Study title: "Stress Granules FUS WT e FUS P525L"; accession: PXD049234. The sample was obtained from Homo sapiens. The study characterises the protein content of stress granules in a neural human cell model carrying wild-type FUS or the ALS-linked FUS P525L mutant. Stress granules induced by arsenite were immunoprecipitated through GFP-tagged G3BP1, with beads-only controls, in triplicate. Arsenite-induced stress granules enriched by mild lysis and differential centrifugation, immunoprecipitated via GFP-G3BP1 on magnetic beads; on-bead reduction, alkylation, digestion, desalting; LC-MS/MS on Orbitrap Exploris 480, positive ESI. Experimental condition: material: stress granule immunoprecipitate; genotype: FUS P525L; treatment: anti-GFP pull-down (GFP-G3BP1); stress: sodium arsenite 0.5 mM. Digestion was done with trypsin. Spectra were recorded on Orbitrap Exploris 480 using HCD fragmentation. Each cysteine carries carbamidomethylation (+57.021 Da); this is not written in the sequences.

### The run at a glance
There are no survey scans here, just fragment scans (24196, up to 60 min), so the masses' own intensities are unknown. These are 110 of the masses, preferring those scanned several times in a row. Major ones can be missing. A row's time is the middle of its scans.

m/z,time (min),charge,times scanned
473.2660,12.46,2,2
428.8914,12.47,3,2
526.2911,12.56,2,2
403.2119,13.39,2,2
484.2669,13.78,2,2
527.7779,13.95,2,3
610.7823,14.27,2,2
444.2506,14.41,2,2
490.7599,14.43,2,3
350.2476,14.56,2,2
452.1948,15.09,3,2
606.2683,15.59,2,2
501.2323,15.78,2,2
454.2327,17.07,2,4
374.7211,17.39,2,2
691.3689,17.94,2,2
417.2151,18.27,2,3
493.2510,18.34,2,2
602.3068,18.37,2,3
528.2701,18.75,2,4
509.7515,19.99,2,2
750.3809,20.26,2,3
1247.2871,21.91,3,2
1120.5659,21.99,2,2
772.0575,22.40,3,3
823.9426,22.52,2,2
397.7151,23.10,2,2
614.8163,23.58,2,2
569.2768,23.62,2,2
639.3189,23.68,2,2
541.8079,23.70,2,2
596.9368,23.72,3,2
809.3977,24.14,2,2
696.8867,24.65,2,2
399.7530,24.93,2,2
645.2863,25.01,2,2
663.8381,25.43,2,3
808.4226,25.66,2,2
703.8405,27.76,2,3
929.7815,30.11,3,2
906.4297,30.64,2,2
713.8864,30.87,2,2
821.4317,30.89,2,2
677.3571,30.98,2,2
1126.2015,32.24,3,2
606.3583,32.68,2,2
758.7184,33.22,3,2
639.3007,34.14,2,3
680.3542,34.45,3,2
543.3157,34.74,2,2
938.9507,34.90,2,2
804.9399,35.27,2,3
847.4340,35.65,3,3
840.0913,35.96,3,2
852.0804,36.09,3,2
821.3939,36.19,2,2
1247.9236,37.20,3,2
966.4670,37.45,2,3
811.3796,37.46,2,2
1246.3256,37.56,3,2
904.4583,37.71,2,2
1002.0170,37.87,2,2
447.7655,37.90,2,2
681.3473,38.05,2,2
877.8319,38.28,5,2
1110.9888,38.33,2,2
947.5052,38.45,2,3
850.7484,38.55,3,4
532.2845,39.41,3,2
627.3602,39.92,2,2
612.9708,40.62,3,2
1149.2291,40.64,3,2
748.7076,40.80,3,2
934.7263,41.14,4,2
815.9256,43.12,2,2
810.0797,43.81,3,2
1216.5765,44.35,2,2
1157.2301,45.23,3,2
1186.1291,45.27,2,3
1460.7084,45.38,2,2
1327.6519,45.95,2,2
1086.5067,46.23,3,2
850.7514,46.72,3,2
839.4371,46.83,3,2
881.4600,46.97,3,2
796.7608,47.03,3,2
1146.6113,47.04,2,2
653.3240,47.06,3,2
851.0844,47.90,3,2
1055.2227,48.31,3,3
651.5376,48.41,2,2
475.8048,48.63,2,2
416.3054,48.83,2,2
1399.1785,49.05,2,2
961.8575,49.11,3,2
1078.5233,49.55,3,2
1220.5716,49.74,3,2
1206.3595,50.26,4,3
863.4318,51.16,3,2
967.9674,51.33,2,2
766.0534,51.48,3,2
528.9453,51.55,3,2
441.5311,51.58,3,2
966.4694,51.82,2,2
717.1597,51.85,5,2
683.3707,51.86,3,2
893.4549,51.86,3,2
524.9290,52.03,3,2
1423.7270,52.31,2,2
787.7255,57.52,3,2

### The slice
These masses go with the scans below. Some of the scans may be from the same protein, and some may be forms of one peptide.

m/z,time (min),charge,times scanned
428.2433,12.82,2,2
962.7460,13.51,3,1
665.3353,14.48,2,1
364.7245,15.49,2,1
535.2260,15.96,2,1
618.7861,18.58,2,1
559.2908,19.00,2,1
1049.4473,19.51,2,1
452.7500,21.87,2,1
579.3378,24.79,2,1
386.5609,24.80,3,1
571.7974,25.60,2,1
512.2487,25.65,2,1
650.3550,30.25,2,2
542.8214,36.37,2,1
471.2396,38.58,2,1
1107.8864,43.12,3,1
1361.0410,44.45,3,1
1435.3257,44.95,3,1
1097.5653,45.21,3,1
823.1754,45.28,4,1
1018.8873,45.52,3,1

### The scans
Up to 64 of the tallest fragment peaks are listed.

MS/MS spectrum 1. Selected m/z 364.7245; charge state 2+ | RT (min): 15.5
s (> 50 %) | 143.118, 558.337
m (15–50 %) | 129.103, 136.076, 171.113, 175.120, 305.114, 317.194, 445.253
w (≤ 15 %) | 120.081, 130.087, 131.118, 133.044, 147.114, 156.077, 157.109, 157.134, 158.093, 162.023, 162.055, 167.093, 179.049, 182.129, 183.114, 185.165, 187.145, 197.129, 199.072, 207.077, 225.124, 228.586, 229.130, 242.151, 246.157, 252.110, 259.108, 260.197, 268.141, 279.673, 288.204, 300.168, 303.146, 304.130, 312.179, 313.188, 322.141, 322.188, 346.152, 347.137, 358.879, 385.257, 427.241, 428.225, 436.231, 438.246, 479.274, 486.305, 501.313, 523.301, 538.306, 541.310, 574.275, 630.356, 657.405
Peak assignments: 143.118 is a2, 157.109 is y1-H2O, 158.093 is y1-NH3, 171.113 is b2, 175.120 is y1, 229.130 is y2-NH3, 242.151 is int(LQ), 246.157 is y2, 279.673 is y5 2+, 300.168 is y3-NH3, 313.188 is int(LQA), 317.194 is y3, 427.241 is y4-H2O, 428.225 is y4-NH3, 445.253 is y4, 541.310 is y5-NH3, 558.337 is y5, 657.405 is y6
Candidate sequences:
1. AVLQAAR (99%)

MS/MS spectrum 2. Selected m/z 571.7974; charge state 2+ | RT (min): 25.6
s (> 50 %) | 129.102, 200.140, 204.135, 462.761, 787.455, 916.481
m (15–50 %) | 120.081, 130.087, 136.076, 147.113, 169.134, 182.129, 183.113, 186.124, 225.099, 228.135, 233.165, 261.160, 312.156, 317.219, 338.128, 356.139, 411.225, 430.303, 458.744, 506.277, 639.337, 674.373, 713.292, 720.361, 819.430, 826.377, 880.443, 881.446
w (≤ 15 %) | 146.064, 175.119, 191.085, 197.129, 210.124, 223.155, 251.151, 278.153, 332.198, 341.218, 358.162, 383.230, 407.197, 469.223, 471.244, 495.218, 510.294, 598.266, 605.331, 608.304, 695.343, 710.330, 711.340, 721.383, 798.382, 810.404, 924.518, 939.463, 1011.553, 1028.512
Peak assignments: 129.102 is y1-H2O, 130.087 is y1-NH3, 147.113 is y1, 186.124 is y2-H2O, 191.085 is a2, 204.135 is y2, 317.219 is y3, 338.128 is b3-H2O, 356.139 is b3, 358.162 is int(LED), 430.303 is y4, 462.761 is y8 2+, 469.223 is b4, 471.244 is int(LEDI), 495.218 is int(HLED), 506.277 is y9 2+, 598.266 is b5, 674.373 is y6, 713.292 is b6, 787.455 is y7, 798.382 is a7, 826.377 is b7, 924.518 is y8, 939.463 is b8, 1011.553 is y9
Candidate sequences:
1. MSHLEDILGK (99%)

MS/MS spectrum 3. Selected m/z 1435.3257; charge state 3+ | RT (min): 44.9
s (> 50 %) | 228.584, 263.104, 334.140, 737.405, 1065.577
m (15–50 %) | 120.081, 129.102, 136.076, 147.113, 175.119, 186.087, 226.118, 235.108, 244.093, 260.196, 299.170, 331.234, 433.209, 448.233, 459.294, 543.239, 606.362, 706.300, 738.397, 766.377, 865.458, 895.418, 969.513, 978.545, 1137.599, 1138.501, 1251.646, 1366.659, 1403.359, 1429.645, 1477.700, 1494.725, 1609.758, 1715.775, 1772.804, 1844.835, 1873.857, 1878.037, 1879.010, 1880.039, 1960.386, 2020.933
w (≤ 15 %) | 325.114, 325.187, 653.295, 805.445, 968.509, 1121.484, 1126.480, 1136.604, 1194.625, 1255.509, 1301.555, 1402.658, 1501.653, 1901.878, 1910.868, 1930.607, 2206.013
Peak assignments: 120.081 is imm F, 129.102 is y1-H2O, 136.076 is imm Y, 147.113 is y1, 186.087 is int(GQ), 235.108 is a2, 244.093 is int(EN), 260.196 is y2, 263.104 is b2, 299.170 is int(GQL), 331.234 is y3, 334.140 is b3, 433.209 is b4, 459.294 is y4, 606.362 is y5, 653.295 is b6, 737.405 is y6, 766.377 is b7, 865.458 is y7, 895.418 is b8, 978.545 is y8, 1065.577 is y9, 1121.484 is b10-NH3, 1138.501 is b10, 1194.625 is y10, 1251.646 is y11, 1301.555 is b11, 1366.659 is y12, 1429.645 is b12, 1477.700 is y13-NH3, 1494.725 is y13, 1609.758 is y14, 1772.804 is y15, 1873.857 is y16, 2020.933 is y17, 2206.013 is y19
Candidate sequences:
1. DFAVYGLENEYQEEGQLLGQFTYDQDGESLQMFQALK (99%)

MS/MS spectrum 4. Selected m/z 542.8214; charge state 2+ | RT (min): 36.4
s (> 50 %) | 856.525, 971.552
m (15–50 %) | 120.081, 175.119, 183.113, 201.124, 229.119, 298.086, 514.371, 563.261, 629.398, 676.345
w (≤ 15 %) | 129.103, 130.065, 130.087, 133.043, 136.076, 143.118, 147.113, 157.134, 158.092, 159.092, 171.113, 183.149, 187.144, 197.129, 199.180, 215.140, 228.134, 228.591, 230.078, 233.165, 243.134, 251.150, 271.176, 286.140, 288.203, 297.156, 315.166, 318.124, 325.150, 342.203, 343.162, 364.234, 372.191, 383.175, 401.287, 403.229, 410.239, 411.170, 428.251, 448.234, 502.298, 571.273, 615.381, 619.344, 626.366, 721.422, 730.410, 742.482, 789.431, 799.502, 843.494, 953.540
Peak assignments: 143.118 is int(GL-CO), 158.092 is y1-NH3, 171.113 is int(GL), 175.119 is y1, 201.124 is a2, 228.134 is int(GGL), 229.119 is b2, 230.078 is int(DGG), 271.176 is y2-NH3, 286.140 is b3, 288.203 is y2, 315.166 is a4, 325.150 is b4-H2O, 342.203 is int(LDL), 343.162 is b4, 401.287 is y3, 514.371 is y4, 571.273 is b6, 629.398 is y5, 742.482 is y6, 799.502 is y7, 856.525 is y8, 953.540 is y9-H2O, 971.552 is y9
Candidate sequences:
1. LDGGLDLLLR (99%)

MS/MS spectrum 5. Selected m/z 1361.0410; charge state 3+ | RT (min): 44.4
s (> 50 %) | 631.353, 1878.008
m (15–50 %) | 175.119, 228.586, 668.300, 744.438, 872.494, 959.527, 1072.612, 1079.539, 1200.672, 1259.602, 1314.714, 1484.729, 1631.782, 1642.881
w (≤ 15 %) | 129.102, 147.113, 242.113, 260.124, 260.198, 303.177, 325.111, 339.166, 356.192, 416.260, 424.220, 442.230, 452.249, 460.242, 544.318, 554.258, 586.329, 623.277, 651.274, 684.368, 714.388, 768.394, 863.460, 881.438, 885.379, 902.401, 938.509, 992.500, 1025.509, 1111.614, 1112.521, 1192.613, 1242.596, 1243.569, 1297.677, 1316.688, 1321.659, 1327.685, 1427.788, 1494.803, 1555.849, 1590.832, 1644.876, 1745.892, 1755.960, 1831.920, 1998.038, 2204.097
Peak assignments: 175.119 is y1, 303.177 is y2, 356.192 is int(QQV), 416.260 is y3, 544.318 is y4, 554.258 is int(PNN[Deamidated]GGL), 631.353 is y5, 714.388 is y12 2+, 744.438 is y6, 872.494 is y7, 885.379 is b9-NH3, 902.401 is b9, 959.527 is y8, 1072.612 is y9, 1112.521 is b11, 1200.672 is y10, 1242.596 is b12-NH3, 1259.602 is b12, 1297.677 is y11-NH3, 1314.714 is y11, 1427.788 is y12, 1555.849 is y13, 1642.881 is y14, 1755.960 is y15, 1998.038 is y17
Candidate sequences:
1. YAPNN[Deamidated]GGLNPLFGPQQVAMLNQLSQLNQLSQISQLQR (65%)
2. YAPN[Deamidated]NGGLNPLFGPQQVAMLNQLSQLNQLSQISQLQR (10%)
3. YAPNNGGLN[Deamidated]PLFGPQQVAMLNQLSQLNQLSQISQLQR (10%)

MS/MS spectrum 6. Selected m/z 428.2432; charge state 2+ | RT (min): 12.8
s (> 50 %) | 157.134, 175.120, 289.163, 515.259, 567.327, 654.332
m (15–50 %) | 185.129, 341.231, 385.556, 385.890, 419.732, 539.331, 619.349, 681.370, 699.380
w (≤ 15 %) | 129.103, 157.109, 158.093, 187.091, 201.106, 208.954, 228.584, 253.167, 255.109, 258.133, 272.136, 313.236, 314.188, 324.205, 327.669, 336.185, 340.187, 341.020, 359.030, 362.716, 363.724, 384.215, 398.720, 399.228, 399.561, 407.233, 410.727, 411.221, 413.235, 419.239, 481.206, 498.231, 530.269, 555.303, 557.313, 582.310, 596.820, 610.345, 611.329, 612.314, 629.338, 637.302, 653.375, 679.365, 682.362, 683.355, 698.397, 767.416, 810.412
Peak assignments: 157.109 is y1-H2O, 157.134 is a2, 158.093 is y1-NH3, 175.120 is y1, 185.129 is b2, 258.133 is y4 2+, 272.136 is y2-NH3, 289.163 is y2, 313.236 is a3, 324.205 is b3-NH3, 327.669 is y5-NH3 2+, 336.185 is y5 2+, 341.231 is b3, 384.215 is y6-NH3 2+, 419.239 is parent-H2O 2+, 419.732 is parent-NH3 2+, 498.231 is y4-NH3, 515.259 is y4, 539.331 is a5, 567.327 is b5, 653.375 is a6, 654.332 is y5-NH3, 681.370 is b6, 767.416 is y6-NH3
Candidate sequences:
1. AIRPENR (85%)

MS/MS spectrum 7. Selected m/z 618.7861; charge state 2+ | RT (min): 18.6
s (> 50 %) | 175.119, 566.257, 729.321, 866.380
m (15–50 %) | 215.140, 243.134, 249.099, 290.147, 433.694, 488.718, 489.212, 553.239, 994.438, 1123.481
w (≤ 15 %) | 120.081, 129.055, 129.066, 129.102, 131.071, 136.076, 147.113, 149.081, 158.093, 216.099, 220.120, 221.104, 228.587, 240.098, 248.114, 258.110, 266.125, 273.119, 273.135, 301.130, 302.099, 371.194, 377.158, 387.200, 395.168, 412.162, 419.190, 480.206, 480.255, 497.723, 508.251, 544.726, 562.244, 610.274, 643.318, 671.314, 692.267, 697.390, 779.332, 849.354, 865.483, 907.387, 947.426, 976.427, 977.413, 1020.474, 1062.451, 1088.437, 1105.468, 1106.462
Peak assignments: 120.081 is imm F, 136.076 is imm Y, 158.093 is y1-NH3, 175.119 is y1, 215.140 is a2, 240.098 is int(EQ-H2O), 243.134 is b2, 258.110 is int(EQ), 266.125 is int(QH), 273.119 is y2-NH3, 273.135 is int(HY-CO), 290.147 is y2, 301.130 is int(HY), 371.194 is b3, 377.158 is int(EQH-H2O), 395.168 is int(EQH), 419.190 is y3, 433.694 is y6 2+, 480.255 is a4, 488.718 is y7-H2O 2+, 489.212 is y7-NH3 2+, 497.723 is y7 2+, 508.251 is b4, 553.239 is y8-H2O 2+, 562.244 is y8 2+, 566.257 is y4, 610.274 is parent-NH3 2+, 643.318 is a5, 671.314 is b5, 729.321 is y5, 849.354 is y6-NH3, 866.380 is y6, 947.426 is b7, 976.427 is y7-H2O, 977.413 is y7-NH3, 994.438 is y7, 1062.451 is b8, 1105.468 is y8-H2O, 1106.462 is y8-NH3, 1123.481 is y8
Candidate sequences:
1. IEQHYFEDR (99%)

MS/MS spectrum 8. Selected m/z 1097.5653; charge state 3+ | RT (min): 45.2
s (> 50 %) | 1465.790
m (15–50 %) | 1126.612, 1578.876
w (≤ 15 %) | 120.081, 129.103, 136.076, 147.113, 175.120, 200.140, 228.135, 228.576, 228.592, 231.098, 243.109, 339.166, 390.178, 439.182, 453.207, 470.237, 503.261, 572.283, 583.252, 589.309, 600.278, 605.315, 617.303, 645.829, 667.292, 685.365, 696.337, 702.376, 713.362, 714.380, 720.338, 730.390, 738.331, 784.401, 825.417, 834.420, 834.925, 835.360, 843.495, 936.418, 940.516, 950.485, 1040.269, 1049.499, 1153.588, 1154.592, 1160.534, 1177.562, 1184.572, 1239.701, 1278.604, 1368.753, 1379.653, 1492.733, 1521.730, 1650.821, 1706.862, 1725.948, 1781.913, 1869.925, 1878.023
Peak assignments: 120.081 is imm F, 129.103 is y1-H2O, 136.076 is imm Y, 147.113 is y1, 439.182 is b4-NH3, 605.315 is y5, 645.829 is b12-H2O 2+, 667.292 is b6-NH3, 702.376 is b13-H2O 2+, 720.338 is y6, 738.331 is b7-NH3, 784.401 is b14-NH3 2+, 834.420 is b15-H2O 2+, 834.925 is b15-NH3 2+, 835.360 is y7, 936.418 is y8, 950.485 is b9-NH3, 1049.499 is y9, 1153.588 is b11-H2O, 1154.592 is b11-NH3, 1160.534 is y10-NH3, 1177.562 is y10, 1278.604 is y11, 1379.653 is y12, 1492.733 is y13, 1706.862 is y15, 1781.913 is b16-NH3, 1869.925 is y16
Candidate sequences:
1. QPTELDALVFGHLYTILTTQLTN[Deamidated]DELSEK (90%)

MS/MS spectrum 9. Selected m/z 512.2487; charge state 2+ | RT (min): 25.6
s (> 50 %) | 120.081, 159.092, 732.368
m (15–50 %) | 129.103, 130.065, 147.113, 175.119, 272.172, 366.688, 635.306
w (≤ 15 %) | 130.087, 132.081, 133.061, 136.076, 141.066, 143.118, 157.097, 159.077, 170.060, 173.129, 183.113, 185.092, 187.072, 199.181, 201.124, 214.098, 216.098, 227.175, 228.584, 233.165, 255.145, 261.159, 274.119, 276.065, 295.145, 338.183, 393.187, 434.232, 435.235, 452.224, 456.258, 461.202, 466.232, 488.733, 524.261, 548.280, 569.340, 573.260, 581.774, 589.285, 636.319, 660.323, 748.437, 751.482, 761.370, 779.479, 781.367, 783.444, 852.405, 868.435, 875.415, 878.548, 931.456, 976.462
Peak assignments: 120.081 is imm F, 175.119 is y1, 255.145 is y2-NH3, 272.172 is y2, 274.119 is b3-H2O, 366.688 is y6 2+, 461.202 is int(PSFE), 548.280 is y4, 732.368 is y6
Candidate sequences:
1. GSFPSFEPR (99%)

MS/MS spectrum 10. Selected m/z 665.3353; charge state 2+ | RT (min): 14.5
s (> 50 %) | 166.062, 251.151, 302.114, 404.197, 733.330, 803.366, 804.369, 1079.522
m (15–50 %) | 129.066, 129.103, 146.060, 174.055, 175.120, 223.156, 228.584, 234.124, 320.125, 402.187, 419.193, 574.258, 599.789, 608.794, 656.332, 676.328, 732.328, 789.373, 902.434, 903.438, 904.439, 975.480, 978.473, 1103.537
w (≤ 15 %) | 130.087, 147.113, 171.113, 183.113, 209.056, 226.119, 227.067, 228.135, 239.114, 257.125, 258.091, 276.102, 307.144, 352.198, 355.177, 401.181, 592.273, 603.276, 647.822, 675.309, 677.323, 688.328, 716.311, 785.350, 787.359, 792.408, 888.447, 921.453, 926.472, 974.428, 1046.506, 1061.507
Peak assignments: 129.103 is y1-H2O, 130.087 is y1-NH3, 147.113 is y1, 223.156 is a2, 251.151 is b2, 307.144 is y2, 352.198 is b3, 404.197 is y3, 599.789 is y10-H2O 2+, 608.794 is y10 2+, 656.332 is parent-H2O 2+, 792.408 is y6, 903.438 is y7-H2O, 904.439 is y7-H2O isotope, 921.453 is y7, 926.472 is b8, 978.473 is y8, 1061.507 is y9-H2O, 1079.522 is y9
Candidate sequences:
1. IHTGEKPYPCK (99%)

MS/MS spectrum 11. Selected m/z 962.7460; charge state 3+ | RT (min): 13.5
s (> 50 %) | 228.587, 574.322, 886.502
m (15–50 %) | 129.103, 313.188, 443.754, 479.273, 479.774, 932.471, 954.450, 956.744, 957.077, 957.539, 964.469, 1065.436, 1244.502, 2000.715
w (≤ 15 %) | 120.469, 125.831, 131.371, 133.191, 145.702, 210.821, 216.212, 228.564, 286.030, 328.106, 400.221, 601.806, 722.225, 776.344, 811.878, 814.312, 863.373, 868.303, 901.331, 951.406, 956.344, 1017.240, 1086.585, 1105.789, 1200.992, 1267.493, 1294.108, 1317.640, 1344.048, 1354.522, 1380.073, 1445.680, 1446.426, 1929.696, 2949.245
Peak assignments: 129.103 is y1-H2O, 313.188 is int(PSK), 400.221 is b4, 443.754 is y9 2+, 479.273 is y10 2+, 479.774 is y10 2+ isotope, 574.322 is y6, 776.344 is b8, 863.373 is b9, 886.502 is y9, 956.344 is b19-H2O 2+, 956.744 is parent-H2O 3+, 957.077 is parent-NH3 3+, 957.539 is y10, 1065.436 is b11, 1086.585 is y11, 1267.493 is b13, 1344.048 is y27 2+, 1354.522 is b14, 1445.680 is y14, 1929.696 is b19
Candidate sequences:
1. KAAESSSDSSDSDSSEDDEAPSKPAGTTK (90%)

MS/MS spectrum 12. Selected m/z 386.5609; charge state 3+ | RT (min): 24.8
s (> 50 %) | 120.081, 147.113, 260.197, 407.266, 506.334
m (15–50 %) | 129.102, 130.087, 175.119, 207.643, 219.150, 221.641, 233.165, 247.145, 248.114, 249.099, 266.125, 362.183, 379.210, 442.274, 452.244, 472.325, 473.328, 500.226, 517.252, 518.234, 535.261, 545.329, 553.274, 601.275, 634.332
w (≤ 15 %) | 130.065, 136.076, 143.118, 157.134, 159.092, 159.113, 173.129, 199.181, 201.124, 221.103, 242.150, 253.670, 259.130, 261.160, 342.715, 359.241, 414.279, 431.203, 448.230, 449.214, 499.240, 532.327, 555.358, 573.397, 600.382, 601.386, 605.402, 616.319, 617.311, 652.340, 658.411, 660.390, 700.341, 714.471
Peak assignments: 120.081 is imm F, 129.102 is y1-H2O, 130.087 is y1-NH3, 147.113 is y1, 173.129 is int(LS-CO), 201.124 is int(LS), 219.150 is int(VF-CO), 233.165 is int(FI-CO), 247.145 is int(VF), 248.114 is b2-H2O, 249.099 is b2-NH3, 253.670 is y4 2+, 260.197 is y2, 261.160 is int(FI), 266.125 is b2, 362.183 is b3-NH3, 379.210 is b3, 407.266 is y3, 448.230 is b4-H2O, 449.214 is b4-NH3, 506.334 is y4, 535.261 is b5-H2O, 553.274 is b5, 605.402 is y5, 634.332 is b6-H2O, 652.340 is b6
Candidate sequences:
1. QHLSSVVFIK (99%)

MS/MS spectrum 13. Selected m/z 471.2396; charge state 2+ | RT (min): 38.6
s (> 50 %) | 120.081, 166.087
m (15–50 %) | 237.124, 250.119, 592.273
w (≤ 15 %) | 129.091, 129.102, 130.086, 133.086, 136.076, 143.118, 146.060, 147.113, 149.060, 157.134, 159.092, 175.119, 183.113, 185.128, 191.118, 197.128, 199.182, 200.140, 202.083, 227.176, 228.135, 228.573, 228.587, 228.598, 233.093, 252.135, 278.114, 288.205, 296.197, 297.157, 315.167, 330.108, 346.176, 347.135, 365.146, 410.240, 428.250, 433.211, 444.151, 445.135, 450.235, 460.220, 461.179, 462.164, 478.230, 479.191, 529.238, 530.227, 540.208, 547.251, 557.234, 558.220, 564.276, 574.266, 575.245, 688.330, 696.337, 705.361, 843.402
Peak assignments: 120.081 is imm F, 136.076 is imm Y, 157.134 is int(LA-CO), 166.087 is y1, 185.128 is int(LA), 199.182 is int(LL-CO), 200.140 is int(NL-CO), 202.083 is int(SN), 227.176 is int(LL), 228.135 is int(NL), 237.124 is y2, 250.119 is a2, 278.114 is b2, 297.157 is int(SNL-H2O), 315.167 is int(SNL), 347.135 is b3-H2O, 365.146 is b3, 428.250 is int(SNLL), 461.179 is b4-H2O, 462.164 is b4-NH3, 478.230 is int(YSNL), 479.191 is b4, 564.276 is a5, 574.266 is b5-H2O, 575.245 is b5-NH3, 592.273 is b5, 688.330 is b6-NH3, 705.361 is b6
Candidate sequences:
1. NYSNLLAF (99%)

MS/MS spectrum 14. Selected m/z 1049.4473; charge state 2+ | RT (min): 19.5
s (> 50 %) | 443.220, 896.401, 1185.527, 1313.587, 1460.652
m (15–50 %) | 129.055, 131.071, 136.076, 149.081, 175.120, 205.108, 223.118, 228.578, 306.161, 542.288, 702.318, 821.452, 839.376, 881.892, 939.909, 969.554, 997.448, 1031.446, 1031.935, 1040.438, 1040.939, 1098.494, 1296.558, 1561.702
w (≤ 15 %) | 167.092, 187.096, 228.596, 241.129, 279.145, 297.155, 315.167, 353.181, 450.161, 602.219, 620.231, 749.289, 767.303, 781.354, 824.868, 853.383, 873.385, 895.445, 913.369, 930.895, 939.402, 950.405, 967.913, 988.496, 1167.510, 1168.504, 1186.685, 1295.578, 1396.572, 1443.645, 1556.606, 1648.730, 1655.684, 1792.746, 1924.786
Peak assignments: 136.076 is imm Y, 175.120 is y1, 306.161 is y2, 443.220 is y3, 450.161 is b5, 542.288 is y4, 620.231 is b7-H2O, 702.318 is y5, 767.303 is b8-H2O, 781.354 is y13 2+, 824.868 is y14 2+, 839.376 is y6, 853.383 is y15 2+, 873.385 is y16-NH3 2+, 881.892 is y16 2+, 896.401 is y7, 913.369 is b9, 930.895 is y17-NH3 2+, 939.402 is y17 2+, 939.909 is y17 2+ isotope, 967.913 is y18 2+, 997.448 is y8, 1040.438 is parent-H2O 2+, 1040.939 is parent-NH3 2+, 1098.494 is y9, 1167.510 is y10-H2O, 1168.504 is y10-NH3, 1185.527 is y10, 1295.578 is y11-H2O, 1296.558 is y11-NH3, 1313.587 is y11, 1396.572 is b14, 1460.652 is y12, 1556.606 is b15, 1561.702 is y13, 1648.730 is y14, 1655.684 is b16, 1792.746 is b17
Candidate sequences:
1. YGDGGSTFQSTTGHCVHMR (99%)

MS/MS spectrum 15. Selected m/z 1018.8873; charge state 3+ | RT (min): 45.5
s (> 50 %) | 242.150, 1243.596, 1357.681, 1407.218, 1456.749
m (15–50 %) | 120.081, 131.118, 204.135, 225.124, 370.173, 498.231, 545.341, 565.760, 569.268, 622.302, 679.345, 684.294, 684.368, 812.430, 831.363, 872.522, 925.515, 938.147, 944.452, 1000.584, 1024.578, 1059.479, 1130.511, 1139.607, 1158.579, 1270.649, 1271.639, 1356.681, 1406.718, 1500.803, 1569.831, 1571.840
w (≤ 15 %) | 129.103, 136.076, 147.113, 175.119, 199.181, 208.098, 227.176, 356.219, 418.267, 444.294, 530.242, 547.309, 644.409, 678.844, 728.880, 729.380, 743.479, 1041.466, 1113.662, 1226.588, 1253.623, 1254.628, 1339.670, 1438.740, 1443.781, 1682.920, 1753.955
Peak assignments: 175.119 is y1, 199.181 is a2, 227.176 is b2, 356.219 is b3, 444.294 is y4, 545.341 is y5, 644.409 is y6, 729.380 is b6, 743.479 is y7, 872.522 is y8, 1000.584 is y9, 1113.662 is y10, 1158.579 is b10, 1254.628 is b11-NH3, 1443.781 is y14, 1500.803 is y15, 1571.840 is y16
Candidate sequences:
1. LLELMENTDVIIVAGGDGTLQEVVTGVLR (99%)

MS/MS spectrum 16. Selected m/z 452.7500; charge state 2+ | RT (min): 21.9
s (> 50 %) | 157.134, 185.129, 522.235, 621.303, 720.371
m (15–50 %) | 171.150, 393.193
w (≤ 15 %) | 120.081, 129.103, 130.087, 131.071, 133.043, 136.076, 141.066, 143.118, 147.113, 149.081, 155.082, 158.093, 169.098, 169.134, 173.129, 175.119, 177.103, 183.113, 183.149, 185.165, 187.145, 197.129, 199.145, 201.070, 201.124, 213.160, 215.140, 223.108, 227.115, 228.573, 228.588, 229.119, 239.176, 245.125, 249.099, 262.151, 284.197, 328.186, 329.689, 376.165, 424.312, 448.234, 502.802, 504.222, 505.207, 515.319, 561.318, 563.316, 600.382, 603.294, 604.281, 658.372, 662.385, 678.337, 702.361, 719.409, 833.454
Peak assignments: none made
Candidate sequences: no confident match

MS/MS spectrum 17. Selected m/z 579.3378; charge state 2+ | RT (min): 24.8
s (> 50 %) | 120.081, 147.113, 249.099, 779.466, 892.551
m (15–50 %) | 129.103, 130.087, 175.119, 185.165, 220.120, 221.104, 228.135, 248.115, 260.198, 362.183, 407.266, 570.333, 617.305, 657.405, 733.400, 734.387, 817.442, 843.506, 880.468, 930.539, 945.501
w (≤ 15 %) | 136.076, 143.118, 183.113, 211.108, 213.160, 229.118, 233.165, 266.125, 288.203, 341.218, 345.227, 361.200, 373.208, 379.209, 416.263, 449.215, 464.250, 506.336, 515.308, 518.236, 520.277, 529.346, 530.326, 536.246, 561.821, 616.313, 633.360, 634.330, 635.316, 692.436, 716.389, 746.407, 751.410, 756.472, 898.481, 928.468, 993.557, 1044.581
Same neutral mass as scan 12, at another charge and at about the same time. Recurring here: that scan's b2, b3, y1, y2, y3 and y4.
Peak assignments: 120.081 is imm F, 129.103 is y1-H2O, 130.087 is y1-NH3, 147.113 is y1, 248.115 is b2-H2O, 249.099 is b2-NH3, 260.198 is y2, 266.125 is b2, 361.200 is b3-H2O, 362.183 is b3-NH3, 373.208 is int(SSVV), 379.209 is b3, 407.266 is y3, 449.215 is b4-NH3, 506.336 is y4, 515.308 is y9 2+, 536.246 is b5-NH3, 570.333 is parent-H2O 2+, 634.330 is b6-H2O, 635.316 is b6-NH3, 692.436 is y6, 733.400 is b7-H2O, 734.387 is b7-NH3, 751.410 is b7, 779.466 is y7, 880.468 is b8-H2O, 892.551 is y8, 898.481 is b8, 993.557 is b9-H2O
Candidate sequences:
1. QHLSSVVFIK (99%)

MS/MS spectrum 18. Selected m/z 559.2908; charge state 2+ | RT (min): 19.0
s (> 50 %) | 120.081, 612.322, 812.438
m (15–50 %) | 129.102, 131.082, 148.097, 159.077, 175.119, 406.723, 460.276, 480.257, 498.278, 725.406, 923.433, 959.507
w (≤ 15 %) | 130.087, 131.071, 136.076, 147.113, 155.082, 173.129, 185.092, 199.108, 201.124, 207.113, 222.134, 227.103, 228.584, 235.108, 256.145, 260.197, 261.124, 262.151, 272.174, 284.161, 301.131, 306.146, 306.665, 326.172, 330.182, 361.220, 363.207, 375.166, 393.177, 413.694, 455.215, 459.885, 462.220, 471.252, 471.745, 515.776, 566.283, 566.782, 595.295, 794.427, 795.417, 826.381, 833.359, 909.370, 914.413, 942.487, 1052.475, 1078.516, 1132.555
Peak assignments: 120.081 is imm F, 131.082 is a2, 159.077 is b2, 173.129 is int(SI-CO), 175.119 is y1, 201.124 is int(SI), 207.113 is int(FS-CO), 235.108 is int(FS), 262.151 is y2, 306.146 is b3, 306.665 is y5 2+, 361.220 is y3, 363.207 is y6 2+, 375.166 is b4-H2O, 393.177 is b4, 406.723 is y7 2+, 471.252 is y8-H2O 2+, 471.745 is y8-NH3 2+, 480.257 is y8 2+, 498.278 is y4, 515.776 is y9 2+, 595.295 is y5-NH3, 612.322 is y5, 725.406 is y6, 794.427 is y7-H2O, 795.417 is y7-NH3, 812.438 is y7, 942.487 is y8-NH3, 959.507 is y8
Candidate sequences:
1. SAFSINHVSR (99%)

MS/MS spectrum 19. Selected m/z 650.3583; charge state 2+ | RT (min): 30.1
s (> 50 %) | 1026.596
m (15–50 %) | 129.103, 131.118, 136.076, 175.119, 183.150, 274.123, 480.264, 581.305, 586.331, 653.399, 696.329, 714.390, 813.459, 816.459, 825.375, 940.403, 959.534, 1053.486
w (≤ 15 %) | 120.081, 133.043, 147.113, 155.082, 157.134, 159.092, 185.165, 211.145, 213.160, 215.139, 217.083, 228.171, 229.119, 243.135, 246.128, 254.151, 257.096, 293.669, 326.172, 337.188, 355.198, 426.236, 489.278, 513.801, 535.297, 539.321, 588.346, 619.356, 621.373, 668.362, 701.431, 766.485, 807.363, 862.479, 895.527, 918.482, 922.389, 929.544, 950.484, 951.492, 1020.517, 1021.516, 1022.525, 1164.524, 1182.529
Peak assignments: 133.043 is imm C(cam), 175.119 is y1, 246.128 is a2, 274.123 is b2, 326.172 is int(PID), 513.801 is y9 2+, 588.346 is y5, 701.431 is y6, 816.459 is y7, 929.544 is y8, 1026.596 is y9
Candidate sequences:
1. ICPIDITLAQR (99%)
Probably mixed in: KVPGVTAIELDEDTGTFR (3+, m/z 650.01): 228.171 is b2, 581.305 is y5, 653.399 is b7, 696.329 is y6, 766.485 is b8, 825.375 is y7, 895.527 is b9, 940.403 is y8, 1053.486 is y9, 1182.529 is y10

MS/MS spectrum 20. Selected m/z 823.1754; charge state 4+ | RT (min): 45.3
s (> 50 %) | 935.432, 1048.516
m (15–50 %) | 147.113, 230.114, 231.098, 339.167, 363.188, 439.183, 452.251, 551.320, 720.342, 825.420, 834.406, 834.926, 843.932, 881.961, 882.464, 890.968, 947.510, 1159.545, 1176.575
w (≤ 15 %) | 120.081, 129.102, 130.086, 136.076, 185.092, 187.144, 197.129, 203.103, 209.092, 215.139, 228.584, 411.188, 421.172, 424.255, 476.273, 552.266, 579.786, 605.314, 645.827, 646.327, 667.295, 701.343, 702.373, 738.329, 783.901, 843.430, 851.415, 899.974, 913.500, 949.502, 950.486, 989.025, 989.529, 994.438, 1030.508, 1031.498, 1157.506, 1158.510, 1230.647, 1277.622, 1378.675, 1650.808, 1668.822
Against scan 8, the neutral mass is about 1.00 Da lighter. Recurring here: that scan's y1, y5 and y6. Moved by the same mass: that scan's y8 to 935.432, y9 to 1048.516, y10 to 1176.575, y11 to 1277.622, y12 to 1378.675.
Peak assignments: 120.081 is imm F, 129.102 is y1-H2O, 130.086 is y1-NH3, 136.076 is imm Y, 147.113 is y1, 185.092 is int(TT-H2O), 187.144 is int(TI-CO), 197.129 is int(TI-H2O), 203.103 is int(TT), 209.092 is b2-NH3, 215.139 is int(TI), 230.114 is int(TQ), 231.098 is int(TE), 363.188 is y3, 439.183 is b4-NH3, 476.273 is y4, 552.266 is b5-NH3, 579.786 is y10-H2O 2+, 605.314 is y5, 645.827 is b12-H2O 2+, 646.327 is b12-NH3 2+, 667.295 is b6-NH3, 702.373 is b13-H2O 2+, 720.342 is y6, 738.329 is b7-NH3, 783.901 is b14-H2O 2+, 843.430 is b15 2+, 843.932 is b15 2+ isotope, 851.415 is b8-NH3, 890.968 is b16-H2O 2+, 899.974 is b16 2+, 935.432 is y8, 947.510 is b17-H2O 2+, 949.502 is b9-H2O, 950.486 is b9-NH3, 1030.508 is y9-H2O, 1031.498 is y9-NH3, 1048.516 is y9, 1159.545 is y10-NH3, 1176.575 is y10, 1277.622 is y11, 1378.675 is y12, 1668.822 is b15-NH3
Candidate sequences:
1. QPTELDALVFGHLYTILTTQLTNDELSEK (90%)

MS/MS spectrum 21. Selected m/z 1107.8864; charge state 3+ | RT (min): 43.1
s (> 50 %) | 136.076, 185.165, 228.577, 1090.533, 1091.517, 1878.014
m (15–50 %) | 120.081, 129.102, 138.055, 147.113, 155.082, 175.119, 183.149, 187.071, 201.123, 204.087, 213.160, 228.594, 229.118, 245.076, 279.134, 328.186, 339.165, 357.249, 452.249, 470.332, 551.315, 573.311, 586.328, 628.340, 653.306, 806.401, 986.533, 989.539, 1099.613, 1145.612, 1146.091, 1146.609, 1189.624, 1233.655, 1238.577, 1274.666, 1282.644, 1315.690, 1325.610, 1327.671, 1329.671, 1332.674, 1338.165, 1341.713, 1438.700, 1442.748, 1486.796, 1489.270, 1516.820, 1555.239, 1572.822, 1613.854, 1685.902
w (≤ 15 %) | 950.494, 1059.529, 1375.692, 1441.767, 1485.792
Peak assignments: 129.102 is y1-H2O, 147.113 is y1, 185.165 is a2, 213.160 is b2, 328.186 is b3, 357.249 is y3, 470.332 is y4, 986.533 is y8, 1099.613 is y9, 1146.091 is y20 2+, 1189.624 is y21 2+, 1274.666 is y23 2+, 1315.690 is y11, 1375.692 is y25 2+, 1485.792 is y13, 1486.796 is y13 isotope, 1555.239 is y28 2+, 1572.822 is y14, 1685.902 is y15
Candidate sequences:
1. VLDEDSDGISPEEHLLSGITDLCLQDLPLK (99%)

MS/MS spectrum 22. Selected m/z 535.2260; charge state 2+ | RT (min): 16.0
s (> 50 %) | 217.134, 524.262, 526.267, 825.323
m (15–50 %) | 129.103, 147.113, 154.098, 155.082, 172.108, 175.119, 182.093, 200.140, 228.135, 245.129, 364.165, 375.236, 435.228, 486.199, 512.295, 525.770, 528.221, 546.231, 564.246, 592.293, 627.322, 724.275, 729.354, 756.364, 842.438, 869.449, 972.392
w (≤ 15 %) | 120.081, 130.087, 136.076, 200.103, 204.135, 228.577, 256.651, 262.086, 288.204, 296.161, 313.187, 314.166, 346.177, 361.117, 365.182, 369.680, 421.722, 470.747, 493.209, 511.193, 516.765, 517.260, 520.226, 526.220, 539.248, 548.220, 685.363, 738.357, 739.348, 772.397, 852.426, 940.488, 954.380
Peak assignments: 120.081 is imm F, 129.103 is y1-H2O, 130.087 is y1-NH3, 147.113 is y1, 204.135 is y2, 217.134 is a2, 245.129 is b2, 346.177 is b3, 361.117 is int(CAE), 364.165 is y3, 493.209 is y4, 526.220 is parent-H2O 2+, 546.231 is y5-H2O, 564.246 is y5, 724.275 is y6, 825.323 is y7, 954.380 is y8-H2O, 972.392 is y8
Candidate sequences:
1. PFTCAECGK (99%)

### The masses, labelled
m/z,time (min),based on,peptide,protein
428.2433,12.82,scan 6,AIRPENR,EMD
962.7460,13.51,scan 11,KAAESSSDSSDSDSSEDDEAPSKPAGTTK,NOLC1
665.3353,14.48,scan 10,IHTGEKPYPCK,REPIN1
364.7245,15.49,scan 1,AVLQAAR,HYOU1 (or a close relative)
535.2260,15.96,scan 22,PFTCAECGK,REPIN1
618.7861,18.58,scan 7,IEQHYFEDR,MTX2
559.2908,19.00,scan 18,SAFSINHVSR,SUN1
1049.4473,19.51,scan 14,YGDGGSTFQSTTGHCVHMR,HNRNPH1
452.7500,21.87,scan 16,unassigned,-
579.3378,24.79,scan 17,QHLSSVVFIK,EEF1E1
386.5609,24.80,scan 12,QHLSSVVFIK,EEF1E1
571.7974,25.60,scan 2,MSHLEDILGK,SUN1
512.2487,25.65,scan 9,GSFPSFEPR,PKMYT1
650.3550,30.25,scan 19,ICPIDITLAQR,EIF2D
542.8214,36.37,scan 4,LDGGLDLLLR,SARM1
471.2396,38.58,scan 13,NYSNLLAF,MTX2
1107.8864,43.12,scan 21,VLDEDSDGISPEEHLLSGITDLCLQDLPLK,GEN1
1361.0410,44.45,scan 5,YAPNN[Deamidated]GGLNPLFGPQQVAMLNQLSQLNQLSQISQLQR (uncertain),TNRC6A
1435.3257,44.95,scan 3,DFAVYGLENEYQEEGQLLGQFTYDQDGESLQMFQALK,SUN1
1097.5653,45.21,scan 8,QPTELDALVFGHLYTILTTQLTN[Deamidated]DELSEK,MTX2
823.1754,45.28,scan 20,QPTELDALVFGHLYTILTTQLTNDELSEK,MTX2
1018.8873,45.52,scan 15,LLELMENTDVIIVAGGDGTLQEVVTGVLR,AGK

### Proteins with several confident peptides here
- Scans 2, 3 and 18: 3 peptides of SUN domain-containing protein 1 (SUN1, O94901). These scans cover residues 100-109, 435-444 and 712-748 of its 785 residues.
- Scans 7, 8, 13 and 20: 3 peptides of Metaxin-2 (MTX2, O75431). These scans cover residues 207-235, 238-245 and 249-257 of its 263 residues.
- Scans 10 and 22: 2 peptides of DNA-binding protein REPIN1 (REPIN1, Q9BWE0). These scans cover residues 285-295 and 402-410 of its 567 residues.